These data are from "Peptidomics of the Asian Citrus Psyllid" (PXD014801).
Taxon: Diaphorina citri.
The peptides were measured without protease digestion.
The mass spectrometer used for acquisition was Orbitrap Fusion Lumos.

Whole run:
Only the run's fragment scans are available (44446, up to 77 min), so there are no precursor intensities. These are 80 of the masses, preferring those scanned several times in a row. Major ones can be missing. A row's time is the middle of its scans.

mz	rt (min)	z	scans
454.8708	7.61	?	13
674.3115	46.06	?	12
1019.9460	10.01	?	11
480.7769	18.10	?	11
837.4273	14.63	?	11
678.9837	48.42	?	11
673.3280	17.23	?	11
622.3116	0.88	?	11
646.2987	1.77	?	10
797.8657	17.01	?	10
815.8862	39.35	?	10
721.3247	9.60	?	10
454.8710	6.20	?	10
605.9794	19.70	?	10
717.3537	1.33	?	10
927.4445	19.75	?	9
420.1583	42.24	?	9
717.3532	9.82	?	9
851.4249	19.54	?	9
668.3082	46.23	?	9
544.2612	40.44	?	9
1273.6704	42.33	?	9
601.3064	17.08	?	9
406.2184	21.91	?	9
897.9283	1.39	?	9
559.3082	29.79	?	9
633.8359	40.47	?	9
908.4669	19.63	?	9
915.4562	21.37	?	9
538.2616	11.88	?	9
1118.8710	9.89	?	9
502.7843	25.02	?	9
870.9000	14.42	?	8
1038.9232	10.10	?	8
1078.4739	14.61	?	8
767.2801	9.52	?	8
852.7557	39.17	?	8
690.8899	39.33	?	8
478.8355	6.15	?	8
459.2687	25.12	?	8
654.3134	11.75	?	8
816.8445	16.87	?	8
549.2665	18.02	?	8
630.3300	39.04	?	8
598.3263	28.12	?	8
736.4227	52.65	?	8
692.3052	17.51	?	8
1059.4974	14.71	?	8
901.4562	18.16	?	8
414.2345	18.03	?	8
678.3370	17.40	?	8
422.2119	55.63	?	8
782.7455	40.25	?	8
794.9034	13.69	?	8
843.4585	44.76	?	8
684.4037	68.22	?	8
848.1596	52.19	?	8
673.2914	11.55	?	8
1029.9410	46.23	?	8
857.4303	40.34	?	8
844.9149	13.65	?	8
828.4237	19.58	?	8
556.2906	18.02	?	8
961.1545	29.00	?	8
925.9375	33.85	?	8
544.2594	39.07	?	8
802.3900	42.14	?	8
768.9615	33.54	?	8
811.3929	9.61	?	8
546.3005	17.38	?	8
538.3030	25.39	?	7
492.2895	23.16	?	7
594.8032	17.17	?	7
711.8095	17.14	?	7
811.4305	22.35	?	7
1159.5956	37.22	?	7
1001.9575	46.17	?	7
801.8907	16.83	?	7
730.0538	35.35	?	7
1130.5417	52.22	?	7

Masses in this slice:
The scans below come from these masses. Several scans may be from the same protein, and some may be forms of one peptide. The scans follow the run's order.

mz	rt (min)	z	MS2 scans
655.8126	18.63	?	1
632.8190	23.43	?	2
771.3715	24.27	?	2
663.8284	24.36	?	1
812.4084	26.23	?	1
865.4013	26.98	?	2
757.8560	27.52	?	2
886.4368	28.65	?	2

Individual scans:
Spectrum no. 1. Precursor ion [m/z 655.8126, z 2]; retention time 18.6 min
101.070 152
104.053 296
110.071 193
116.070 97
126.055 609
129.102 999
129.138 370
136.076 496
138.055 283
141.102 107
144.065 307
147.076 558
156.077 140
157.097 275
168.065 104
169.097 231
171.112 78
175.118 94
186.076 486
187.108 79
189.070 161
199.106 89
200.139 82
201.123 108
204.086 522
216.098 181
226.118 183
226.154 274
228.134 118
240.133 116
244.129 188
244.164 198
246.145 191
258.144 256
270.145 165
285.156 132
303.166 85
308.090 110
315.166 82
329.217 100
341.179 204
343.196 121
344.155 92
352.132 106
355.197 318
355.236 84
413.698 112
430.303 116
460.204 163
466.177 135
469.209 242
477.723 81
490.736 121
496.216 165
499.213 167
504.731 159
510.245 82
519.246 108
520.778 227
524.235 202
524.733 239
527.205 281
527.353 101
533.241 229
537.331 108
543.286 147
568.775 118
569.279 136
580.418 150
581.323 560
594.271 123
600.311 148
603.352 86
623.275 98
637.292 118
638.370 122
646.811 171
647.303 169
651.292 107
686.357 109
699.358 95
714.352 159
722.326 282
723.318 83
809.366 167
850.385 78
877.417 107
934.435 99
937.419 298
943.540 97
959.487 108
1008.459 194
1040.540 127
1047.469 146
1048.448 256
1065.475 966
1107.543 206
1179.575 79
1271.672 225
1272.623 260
Ion assignments:
- imm(Q), 101.070
- imm(M), 104.053
- imm(Y), 136.076
- y2, 147.076
- b2, 189.070
- internal-GAS, 216.098
- y3-H2O, 228.134
- y3, 246.145
- y4-H2O, 285.156
- y4, 303.166
- internal-GASQ, 344.155
- b3, 352.132
- b9-H2O++, 460.204
- b4, 466.177
- b9++, 469.209
- b10-NH3++, 496.216
- b10++, 504.731
- b11-H2O++, 524.235
- b11-NH3++, 524.733
- b11++, 533.241
- b5, 594.271
- precursor-H2O++, 646.811
- precursor-NH3++, 647.303
- b6, 651.292
- b7, 722.326
- b8, 809.366
- b9, 937.419
- y11, 959.487
- b10, 1008.459
- b11-H2O, 1047.469
- b11-NH3, 1048.448
- b11, 1065.475
- y13, 1179.575
Top hit: MGYNKGASQAGVGA [very high]
Source protein: Calponin (LOC103513027, A0A1S3D7F8)

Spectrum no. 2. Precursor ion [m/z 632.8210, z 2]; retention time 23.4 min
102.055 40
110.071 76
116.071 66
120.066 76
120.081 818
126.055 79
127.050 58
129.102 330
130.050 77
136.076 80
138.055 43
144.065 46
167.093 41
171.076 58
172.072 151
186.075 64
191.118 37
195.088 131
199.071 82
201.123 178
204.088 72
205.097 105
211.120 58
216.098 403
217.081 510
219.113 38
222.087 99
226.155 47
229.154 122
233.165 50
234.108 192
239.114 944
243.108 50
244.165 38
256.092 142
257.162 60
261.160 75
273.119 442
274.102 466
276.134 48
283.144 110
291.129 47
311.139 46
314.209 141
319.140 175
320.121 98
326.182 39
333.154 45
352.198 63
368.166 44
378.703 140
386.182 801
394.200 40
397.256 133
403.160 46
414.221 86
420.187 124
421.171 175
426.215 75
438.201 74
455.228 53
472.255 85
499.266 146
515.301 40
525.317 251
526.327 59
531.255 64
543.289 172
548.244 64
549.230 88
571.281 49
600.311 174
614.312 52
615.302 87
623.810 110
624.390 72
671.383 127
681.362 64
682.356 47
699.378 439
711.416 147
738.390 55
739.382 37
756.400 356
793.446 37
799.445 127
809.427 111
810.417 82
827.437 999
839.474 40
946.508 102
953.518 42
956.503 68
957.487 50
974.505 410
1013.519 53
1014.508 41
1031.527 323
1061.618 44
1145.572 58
Ion assignments:
- y1-H2O, 102.055
- y1, 120.066
- imm(F), 120.081
- internal-GN, 172.072
- internal-AF-CO, 191.118
- internal-FG, 205.097
- y2-H2O, 216.098
- y2-NH3, 217.081
- internal-AF, 219.113
- y2, 234.108
- b3, 257.162
- y3-H2O, 273.119
- y3-NH3, 274.102
- internal-GAF, 276.134
- y3, 291.129
- internal-FGN, 319.140
- b4-H2O, 326.182
- internal-GAFG, 333.154
- b9++, 378.703
- b10++, 414.221
- y4-H2O, 420.187
- y4-NH3, 421.171
- y4, 438.201
- b5-NH3, 455.228
- b5, 472.255
- b6, 543.289
- y6-H2O, 548.244
- y6-NH3, 549.230
- b7, 600.311
- precursor-H2O++, 623.810
- a8, 671.383
- b8-H2O, 681.362
- b8-NH3, 682.356
- b8, 699.378
- b9-H2O, 738.390
- b9, 756.400
- a10, 799.445
- b10-H2O, 809.427
- b10-NH3, 810.417
- b10, 827.437
- a11, 946.508
- b11-H2O, 956.503
- b11-NH3, 957.487
- b11, 974.505
- b12-H2O, 1013.519
- b12-NH3, 1014.508
- b12, 1031.527
- b13, 1145.572
Top hit: KGASQAGVGAFGNT [very high]
Source protein: Calponin (LOC103513027, A0A1S3D7F8)

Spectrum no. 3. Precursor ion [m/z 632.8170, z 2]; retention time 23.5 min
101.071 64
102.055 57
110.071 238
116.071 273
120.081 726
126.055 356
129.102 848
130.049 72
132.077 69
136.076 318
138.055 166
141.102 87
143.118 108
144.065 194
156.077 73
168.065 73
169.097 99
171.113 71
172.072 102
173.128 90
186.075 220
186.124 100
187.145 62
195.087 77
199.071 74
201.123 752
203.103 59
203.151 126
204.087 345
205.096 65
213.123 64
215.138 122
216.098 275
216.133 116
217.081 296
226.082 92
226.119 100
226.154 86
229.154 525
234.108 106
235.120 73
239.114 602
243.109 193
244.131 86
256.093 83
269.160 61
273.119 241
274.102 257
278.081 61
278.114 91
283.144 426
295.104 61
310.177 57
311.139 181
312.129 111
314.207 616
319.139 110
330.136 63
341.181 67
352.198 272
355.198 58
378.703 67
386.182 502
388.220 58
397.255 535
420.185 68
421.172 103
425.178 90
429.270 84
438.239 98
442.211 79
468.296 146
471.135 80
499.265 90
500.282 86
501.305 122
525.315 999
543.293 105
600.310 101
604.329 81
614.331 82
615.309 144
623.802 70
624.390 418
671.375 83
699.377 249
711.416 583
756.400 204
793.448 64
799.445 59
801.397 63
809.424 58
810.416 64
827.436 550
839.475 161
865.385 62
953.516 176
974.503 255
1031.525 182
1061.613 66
The same precursor as scan 2 and at about the same time. Recurring here: scan 2's b7, b8, b9, b9++, b10, b11, b12 and y2.
Ion assignments:
- imm(Q), 101.071
- y1-H2O, 102.055
- imm(F), 120.081
- b2-NH3, 169.097
- b2, 186.124
- y2-H2O, 216.098
- y2-NH3, 217.081
- y2, 234.108
- y3-H2O, 273.119
- y3-NH3, 274.102
- internal-FGN, 319.139
- b9++, 378.703
- y4-H2O, 420.185
- y4-NH3, 421.172
- b6, 543.293
- b7, 600.310
- b8, 699.377
- b9, 756.400
- a10, 799.445
- b10-H2O, 809.424
- b10-NH3, 810.416
- b10, 827.436
- b11, 974.503
- b12, 1031.525
Top hit: KGASQAGVGAFGNT [very high]
Source protein: Calponin (LOC103513027, A0A1S3D7F8)

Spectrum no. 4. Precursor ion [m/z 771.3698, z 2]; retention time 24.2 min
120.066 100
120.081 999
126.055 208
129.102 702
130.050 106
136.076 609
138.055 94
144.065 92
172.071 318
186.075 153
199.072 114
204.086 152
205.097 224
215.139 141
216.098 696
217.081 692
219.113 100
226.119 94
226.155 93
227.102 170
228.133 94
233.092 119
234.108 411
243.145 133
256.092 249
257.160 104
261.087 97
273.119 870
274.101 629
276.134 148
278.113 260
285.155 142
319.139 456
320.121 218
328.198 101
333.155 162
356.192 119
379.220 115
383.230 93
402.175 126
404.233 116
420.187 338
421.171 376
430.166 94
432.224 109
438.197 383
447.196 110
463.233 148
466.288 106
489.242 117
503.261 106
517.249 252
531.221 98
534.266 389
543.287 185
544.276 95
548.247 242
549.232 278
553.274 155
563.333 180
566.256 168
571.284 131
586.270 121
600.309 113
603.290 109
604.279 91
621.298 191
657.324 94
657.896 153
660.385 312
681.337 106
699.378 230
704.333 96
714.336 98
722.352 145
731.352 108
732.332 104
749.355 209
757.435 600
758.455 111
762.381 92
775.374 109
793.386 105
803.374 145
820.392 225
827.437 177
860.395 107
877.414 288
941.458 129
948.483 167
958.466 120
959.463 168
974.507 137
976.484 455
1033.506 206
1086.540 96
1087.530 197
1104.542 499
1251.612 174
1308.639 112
Compared with scan 2, the neutral mass is about 277.10 Da heavier. Recurring here: scan 2's y1, y2 and y4. Shifted by that mass: scan 2's b3 to 534.266 (b5 here), b5 to 749.355 (b7 here), b6 to 820.392 (b8 here), b7 to 877.414 (b9 here), b8 to 976.484 (b10 here).
Ion assignments:
- y1, 120.066
- imm(F), 120.081
- imm(Y), 136.076
- internal-GN, 172.071
- internal-FG, 205.097
- y2-H2O, 216.098
- y2-NH3, 217.081
- internal-AF, 219.113
- internal-AGV, 228.133
- y2, 234.108
- internal-NK, 243.145
- internal-KGA, 257.160
- b2-NH3, 261.087
- y3-H2O, 273.119
- y3-NH3, 274.101
- internal-GAF, 276.134
- b2, 278.113
- internal-AGVG, 285.155
- internal-FGN, 319.139
- internal-GAFG, 333.155
- internal-QAGV, 356.192
- y4-H2O, 420.187
- y4-NH3, 421.171
- y4, 438.197
- b4, 463.233
- b5, 534.266
- y6-H2O, 548.247
- y6-NH3, 549.232
- y6, 566.256
- b6-H2O, 603.290
- b6, 621.298
- y8-H2O, 704.333
- y8, 722.352
- b7-H2O, 731.352
- b7-NH3, 732.332
- b7, 749.355
- y9-H2O, 775.374
- y9, 793.386
- b8-NH3, 803.374
- b8, 820.392
- b9-NH3, 860.395
- b9, 877.414
- a10, 948.483
- b10-H2O, 958.466
- b10-NH3, 959.463
- b10, 976.484
- b11, 1033.506
- b12-H2O, 1086.540
- b12, 1104.542
- b13, 1251.612
- b14, 1308.639
Top hit: YNKGASQAGVGAFGNT [very high]
Source protein: Calponin (LOC103513027, A0A1S3D7F8)

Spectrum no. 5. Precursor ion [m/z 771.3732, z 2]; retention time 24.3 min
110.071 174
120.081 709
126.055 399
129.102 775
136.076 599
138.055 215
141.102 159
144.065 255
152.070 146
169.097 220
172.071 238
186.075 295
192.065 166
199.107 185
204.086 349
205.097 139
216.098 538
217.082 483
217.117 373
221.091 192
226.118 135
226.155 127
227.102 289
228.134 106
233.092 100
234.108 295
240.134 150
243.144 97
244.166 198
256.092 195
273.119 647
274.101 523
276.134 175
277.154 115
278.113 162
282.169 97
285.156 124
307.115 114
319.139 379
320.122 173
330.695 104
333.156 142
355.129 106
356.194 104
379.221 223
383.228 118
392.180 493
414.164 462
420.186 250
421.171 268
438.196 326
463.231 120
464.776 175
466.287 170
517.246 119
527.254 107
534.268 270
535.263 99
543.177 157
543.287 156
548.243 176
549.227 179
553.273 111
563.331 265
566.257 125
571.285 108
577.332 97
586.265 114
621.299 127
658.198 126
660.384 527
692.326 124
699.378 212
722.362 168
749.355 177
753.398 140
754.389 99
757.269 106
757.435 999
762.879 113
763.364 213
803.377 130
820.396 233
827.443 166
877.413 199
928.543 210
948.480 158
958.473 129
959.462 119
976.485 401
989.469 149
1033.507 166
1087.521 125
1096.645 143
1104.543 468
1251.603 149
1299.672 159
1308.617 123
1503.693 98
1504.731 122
Same precursor as scan 4 and at about the same time. Shared peaks include that scan's b10, b11, b12, b13, b14, y2, y4 and y6.
Ion assignments:
- imm(F), 120.081
- imm(Y), 136.076
- y2-H2O, 216.098
- y2-NH3, 217.082
- internal-AGV, 228.134
- y2, 234.108
- y3-H2O, 273.119
- y3-NH3, 274.101
- internal-GAF, 276.134
- b2, 278.113
- internal-AGVG, 285.156
- internal-FGN, 319.139
- internal-GAFG, 333.156
- internal-QAGV, 356.194
- y4-H2O, 420.186
- y4-NH3, 421.171
- y4, 438.196
- b4, 463.231
- b5-NH3, 517.246
- b5, 534.268
- y6-H2O, 548.243
- y6-NH3, 549.227
- y6, 566.257
- b6, 621.299
- b7, 749.355
- b8-NH3, 803.377
- b8, 820.396
- b9, 877.413
- b10-H2O, 958.473
- b10-NH3, 959.462
- b10, 976.485
- b11, 1033.507
- b12-NH3, 1087.521
- b12, 1104.543
- b13, 1251.603
- b14, 1308.617
Top hit: YNKGASQAGVGAFGNT [very high]
Source protein: Calponin (LOC103513027, A0A1S3D7F8)

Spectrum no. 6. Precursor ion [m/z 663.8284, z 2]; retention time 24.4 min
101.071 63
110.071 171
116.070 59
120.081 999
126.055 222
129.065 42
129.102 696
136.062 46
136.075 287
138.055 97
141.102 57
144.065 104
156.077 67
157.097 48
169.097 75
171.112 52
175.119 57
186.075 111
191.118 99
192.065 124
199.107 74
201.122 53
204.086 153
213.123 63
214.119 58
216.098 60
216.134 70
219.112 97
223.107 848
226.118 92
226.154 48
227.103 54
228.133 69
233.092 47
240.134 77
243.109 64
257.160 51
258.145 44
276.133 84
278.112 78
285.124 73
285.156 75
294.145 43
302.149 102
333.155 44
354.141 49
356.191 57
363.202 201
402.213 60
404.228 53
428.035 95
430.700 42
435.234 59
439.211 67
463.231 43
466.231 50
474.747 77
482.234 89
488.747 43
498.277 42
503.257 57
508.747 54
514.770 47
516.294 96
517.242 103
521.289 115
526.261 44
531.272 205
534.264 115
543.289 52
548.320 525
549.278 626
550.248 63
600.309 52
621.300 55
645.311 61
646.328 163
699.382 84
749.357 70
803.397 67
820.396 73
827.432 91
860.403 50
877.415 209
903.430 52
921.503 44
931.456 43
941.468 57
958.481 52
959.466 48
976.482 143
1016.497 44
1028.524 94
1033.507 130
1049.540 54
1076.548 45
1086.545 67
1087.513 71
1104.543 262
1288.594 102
Compared with scan 4, the neutral mass is about 215.08 Da lighter. Shared peaks include that scan's b5, b6, b7, b8, b9, b10, b11 and b12. Shifted by that mass: that scan's y4 to 223.107 (y2 here).
Ion assignments:
- imm(Q), 101.071
- imm(F), 120.081
- imm(Y), 136.075
- internal-GVG, 214.119
- internal-GAS, 216.098
- y2, 223.107
- internal-AGV, 228.133
- internal-KGA, 257.160
- y3-H2O, 276.133
- b2, 278.112
- internal-AGVG, 285.156
- y3, 294.145
- y4-H2O, 333.155
- internal-QAGV, 356.191
- b9-NH3++, 430.700
- a4, 435.234
- b9++, 439.211
- b4, 463.231
- b10++, 488.747
- b11-NH3++, 508.747
- b5-NH3, 517.242
- b5, 534.264
- b6, 621.300
- b7, 749.357
- b8, 820.396
- b9, 877.415
- y11-H2O, 903.430
- b10-H2O, 958.481
- b10-NH3, 959.466
- b10, 976.482
- b11, 1033.507
- y12, 1049.540
- a12, 1076.548
- b12-H2O, 1086.545
- b12-NH3, 1087.513
- b12, 1104.543
Top hit: YNKGASQAGVGAFG [very high]
Source protein: Calponin (LOC103513027, A0A1S3D7F8)

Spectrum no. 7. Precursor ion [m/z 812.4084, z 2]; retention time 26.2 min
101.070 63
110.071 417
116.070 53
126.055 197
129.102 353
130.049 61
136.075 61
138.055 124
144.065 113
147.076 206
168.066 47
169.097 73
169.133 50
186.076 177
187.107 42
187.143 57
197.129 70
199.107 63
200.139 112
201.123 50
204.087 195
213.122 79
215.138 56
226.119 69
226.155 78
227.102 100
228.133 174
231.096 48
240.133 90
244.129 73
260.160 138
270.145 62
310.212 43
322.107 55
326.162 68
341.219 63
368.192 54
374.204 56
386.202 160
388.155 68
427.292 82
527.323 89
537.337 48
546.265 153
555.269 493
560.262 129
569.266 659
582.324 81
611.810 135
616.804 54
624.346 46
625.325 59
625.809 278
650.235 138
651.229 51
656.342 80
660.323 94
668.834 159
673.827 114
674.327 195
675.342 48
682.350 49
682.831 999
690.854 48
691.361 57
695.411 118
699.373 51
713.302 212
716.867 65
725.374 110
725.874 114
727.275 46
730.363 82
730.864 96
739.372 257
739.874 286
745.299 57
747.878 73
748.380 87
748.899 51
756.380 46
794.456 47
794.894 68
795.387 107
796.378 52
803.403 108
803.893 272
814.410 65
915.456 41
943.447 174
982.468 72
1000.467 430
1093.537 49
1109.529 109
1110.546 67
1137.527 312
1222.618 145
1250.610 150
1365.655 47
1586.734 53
Ion assignments:
- imm(Q), 101.070
- imm(H), 110.071
- y1-NH3, 130.049
- y1, 147.076
- internal-LN-CO, 200.139
- internal-LN, 228.133
- a2, 231.096
- y2, 260.160
- internal-LNL, 341.219
- y3, 374.204
- b10-H2O++, 560.262
- b10++, 569.266
- b11-H2O++, 616.804
- y5, 624.346
- b11++, 625.809
- b12-H2O++, 673.827
- b12++, 682.831
- b13-H2O++, 730.363
- b13-NH3++, 730.864
- b13++, 739.372
- b13++ isotope, 739.874
- precursor-H2O++, 803.403
- precursor-NH3++, 803.893
- b7, 814.410
- a8, 915.456
- b8, 943.447
- b9, 1000.467
- a10, 1109.529
- b10, 1137.527
- a11, 1222.618
- b11, 1250.610
Top hit: EEQLRASEGHLNLQ [very high]
Source protein: Calponin (LOC103513027, A0A1S3D7F8)

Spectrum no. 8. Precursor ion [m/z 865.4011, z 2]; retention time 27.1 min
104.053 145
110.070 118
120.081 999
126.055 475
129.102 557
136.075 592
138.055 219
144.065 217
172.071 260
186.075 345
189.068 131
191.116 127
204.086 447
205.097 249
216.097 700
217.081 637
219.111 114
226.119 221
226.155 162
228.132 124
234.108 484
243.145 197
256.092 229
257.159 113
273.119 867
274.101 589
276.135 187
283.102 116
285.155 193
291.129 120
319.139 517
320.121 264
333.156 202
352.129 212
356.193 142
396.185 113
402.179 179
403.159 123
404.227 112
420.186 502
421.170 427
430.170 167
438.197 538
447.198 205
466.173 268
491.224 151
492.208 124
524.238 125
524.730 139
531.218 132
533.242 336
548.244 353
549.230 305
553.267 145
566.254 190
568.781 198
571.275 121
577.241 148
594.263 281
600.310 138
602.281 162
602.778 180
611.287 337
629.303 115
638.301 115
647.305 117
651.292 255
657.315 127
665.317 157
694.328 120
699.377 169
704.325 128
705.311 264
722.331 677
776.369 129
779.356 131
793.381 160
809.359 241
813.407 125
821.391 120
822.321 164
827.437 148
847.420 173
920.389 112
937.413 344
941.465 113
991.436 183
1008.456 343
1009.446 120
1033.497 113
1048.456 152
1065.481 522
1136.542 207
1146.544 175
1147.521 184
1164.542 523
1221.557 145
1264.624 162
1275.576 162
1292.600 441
Compared with scan 5, this peptide measures about 188.06 Da heavier. The peaks in common include that scan's y2, y4 and y6. Moved by the same mass: scan 5's b2 to 466.173 (b4 here), b4 to 651.292 (b6 here), b5 to 722.331 (b7 here), b6 to 809.359 (b8 here), b7 to 937.413 (b9 here).
Ion assignments:
- imm(M), 104.053
- imm(F), 120.081
- imm(Y), 136.075
- internal-GN, 172.071
- b2, 189.068
- internal-AF-CO, 191.116
- internal-FG, 205.097
- y2-H2O, 216.097
- y2-NH3, 217.081
- internal-AF, 219.111
- internal-AGV, 228.132
- y2, 234.108
- internal-NK, 243.145
- internal-KGA, 257.159
- y3-H2O, 273.119
- y3-NH3, 274.101
- internal-GAF, 276.135
- internal-AGVG, 285.155
- y3, 291.129
- internal-FGN, 319.139
- internal-GAFG, 333.156
- b3, 352.129
- internal-QAGV, 356.193
- y4-H2O, 420.186
- y4-NH3, 421.170
- y4, 438.197
- b4, 466.173
- y5-H2O, 491.224
- y5-NH3, 492.208
- b11-H2O++, 524.238
- b11-NH3++, 524.730
- b11++, 533.242
- y6-H2O, 548.244
- y6-NH3, 549.230
- y6, 566.254
- b5-NH3, 577.241
- b5, 594.263
- b13-H2O++, 602.281
- b13-NH3++, 602.778
- b13++, 611.287
- b14-NH3++, 638.301
- y7-H2O, 647.305
- b6, 651.292
- y7, 665.317
- a7, 694.328
- b7-H2O, 704.325
- b7-NH3, 705.311
- b7, 722.331
- y9-NH3, 776.369
- y9, 793.381
- b8, 809.359
- b9-NH3, 920.389
- b9, 937.413
- b10-NH3, 991.436
- b10, 1008.456
- b11-NH3, 1048.456
- b11, 1065.481
- y13, 1136.542
- b12-H2O, 1146.544
- b12-NH3, 1147.521
- b12, 1164.542
- b13, 1221.557
- y14, 1264.624
- b14-NH3, 1275.576
- b14, 1292.600
Top hit: MGYNKGASQAGVGAFGNT [very high]
Source protein: Calponin (LOC103513027, A0A1S3D7F8)

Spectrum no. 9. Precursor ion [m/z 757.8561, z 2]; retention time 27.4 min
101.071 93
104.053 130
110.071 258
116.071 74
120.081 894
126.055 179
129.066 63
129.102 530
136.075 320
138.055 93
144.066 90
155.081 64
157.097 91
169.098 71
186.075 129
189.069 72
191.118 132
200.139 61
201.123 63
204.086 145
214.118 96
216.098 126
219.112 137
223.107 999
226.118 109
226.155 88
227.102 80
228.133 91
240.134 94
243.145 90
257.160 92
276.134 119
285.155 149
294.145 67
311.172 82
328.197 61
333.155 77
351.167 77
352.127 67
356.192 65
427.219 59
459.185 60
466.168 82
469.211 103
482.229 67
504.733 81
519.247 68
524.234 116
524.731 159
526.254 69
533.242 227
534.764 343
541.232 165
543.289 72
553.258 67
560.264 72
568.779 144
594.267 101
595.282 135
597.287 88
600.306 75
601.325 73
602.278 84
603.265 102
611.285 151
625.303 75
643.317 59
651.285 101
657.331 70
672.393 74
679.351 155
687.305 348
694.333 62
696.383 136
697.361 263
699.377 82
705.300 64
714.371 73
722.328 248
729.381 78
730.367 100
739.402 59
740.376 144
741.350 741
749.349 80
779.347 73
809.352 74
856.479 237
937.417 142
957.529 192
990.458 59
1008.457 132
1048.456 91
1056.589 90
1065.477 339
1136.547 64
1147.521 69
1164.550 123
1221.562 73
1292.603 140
Relative to scan 6, this peptide measures about 188.06 Da heavier. Recurring here: scan 6's y2 and y3. Moved by the same mass: scan 6's b2 to 466.168 (b4 here), b4 to 651.285 (b6 here), b5 to 722.328 (b7 here), b6 to 809.352 (b8 here), b7 to 937.417 (b9 here).
Ion assignments:
- imm(Q), 101.071
- imm(M), 104.053
- imm(F), 120.081
- imm(Y), 136.075
- b2, 189.069
- internal-GVG, 214.118
- internal-GAS, 216.098
- y2, 223.107
- internal-AGV, 228.133
- internal-KGA, 257.160
- y3-H2O, 276.134
- internal-AGVG, 285.155
- y3, 294.145
- y4-H2O, 333.155
- y4, 351.167
- b3, 352.127
- internal-QAGV, 356.192
- b4, 466.168
- b9++, 469.211
- b10++, 504.733
- b11-H2O++, 524.234
- b11-NH3++, 524.731
- b11++, 533.242
- b5, 594.267
- b13-H2O++, 602.278
- b13++, 611.285
- b6, 651.285
- a7, 694.333
- b7-NH3, 705.300
- b7, 722.328
- precursor-NH3++, 749.349
- b8, 809.352
- b9, 937.417
- b10-H2O, 990.458
- b10, 1008.457
- b11-NH3, 1048.456
- b11, 1065.477
- a12, 1136.547
- b12-NH3, 1147.521
- b12, 1164.550
- b13, 1221.562
- b14, 1292.603
Top hit: MGYNKGASQAGVGAFG [very high]
Source protein: Calponin (LOC103513027, A0A1S3D7F8)

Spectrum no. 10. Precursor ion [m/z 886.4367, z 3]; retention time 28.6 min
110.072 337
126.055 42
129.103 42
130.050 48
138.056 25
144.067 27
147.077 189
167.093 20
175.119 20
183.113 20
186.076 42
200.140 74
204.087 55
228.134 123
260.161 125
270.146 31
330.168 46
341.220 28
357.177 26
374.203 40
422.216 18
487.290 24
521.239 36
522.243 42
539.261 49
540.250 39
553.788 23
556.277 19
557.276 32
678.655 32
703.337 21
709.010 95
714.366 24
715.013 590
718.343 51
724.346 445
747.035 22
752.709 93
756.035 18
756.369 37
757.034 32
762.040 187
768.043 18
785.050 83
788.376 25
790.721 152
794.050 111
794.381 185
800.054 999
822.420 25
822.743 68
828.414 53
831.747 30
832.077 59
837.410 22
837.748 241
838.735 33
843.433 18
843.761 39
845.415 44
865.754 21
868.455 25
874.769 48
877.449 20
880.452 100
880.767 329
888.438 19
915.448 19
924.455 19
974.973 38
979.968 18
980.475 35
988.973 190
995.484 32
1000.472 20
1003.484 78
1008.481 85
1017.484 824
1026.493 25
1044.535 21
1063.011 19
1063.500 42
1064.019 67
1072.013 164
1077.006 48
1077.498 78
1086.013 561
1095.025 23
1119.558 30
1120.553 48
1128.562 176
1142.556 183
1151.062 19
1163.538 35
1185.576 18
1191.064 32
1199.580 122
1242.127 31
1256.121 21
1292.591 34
Against scan 7, the neutral mass is about 1033.49 Da heavier. The peaks in common include scan 7's y1, y2 and y3. Moved by the same mass, divided by the ion's charge: that scan's b10++ to 1086.013 (b18++ here), b11++ to 1142.556 (b19++ here), b12++ to 1199.580 (b20++ here), b13++ to 1256.121 (b21++ here).
Ion assignments:
- imm(H), 110.072
- y1-NH3, 130.050
- y1, 147.077
- y2, 260.161
- internal-LNL, 341.220
- y3-NH3, 357.177
- y3, 374.203
- internal-GHLN, 422.216
- y4, 487.290
- y10-H2O++, 553.788
- b13++, 845.415
- precursor-NH3+++, 880.767
- b15++, 924.455
- b16-H2O++, 979.968
- b16-H2O++ isotope, 980.475
- b16++, 988.973
- b17-H2O++, 1008.481
- b17++, 1017.484
- b18-H2O++, 1077.006
- b18-NH3++, 1077.498
- b18++, 1086.013
- b19++, 1142.556
- b9, 1163.538
- b20-NH3++, 1191.064
- b20++, 1199.580
- b21++, 1256.121
- b10, 1292.591
Top hit: EENKREFTEEQLRASEGHLNLQ [high]
Source protein: Calponin (LOC103513027, A0A1S3D7F8)

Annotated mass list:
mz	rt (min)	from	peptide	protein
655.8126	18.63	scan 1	MGYNKGASQAGVGA	Calponin (A0A1S3D7F8)
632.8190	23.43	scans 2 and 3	KGASQAGVGAFGNT	Calponin (A0A1S3D7F8)
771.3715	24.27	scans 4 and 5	YNKGASQAGVGAFGNT	Calponin (A0A1S3D7F8)
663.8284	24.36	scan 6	YNKGASQAGVGAFG	Calponin (A0A1S3D7F8)
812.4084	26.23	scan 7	EEQLRASEGHLNLQ	Calponin (A0A1S3D7F8)
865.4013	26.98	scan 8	MGYNKGASQAGVGAFGNT	Calponin (A0A1S3D7F8)
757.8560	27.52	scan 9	MGYNKGASQAGVGAFG	Calponin (A0A1S3D7F8)
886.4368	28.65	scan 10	EENKREFTEEQLRASEGHLNLQ	Calponin (A0A1S3D7F8)

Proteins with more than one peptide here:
- Scans 1, 2, 3, 4, 5, 6, 7, 8, 9 and 10: 8 peptides of Calponin (LOC103513027, A0A1S3D7F8). These scans cover residues 127-166 of its 169 residues.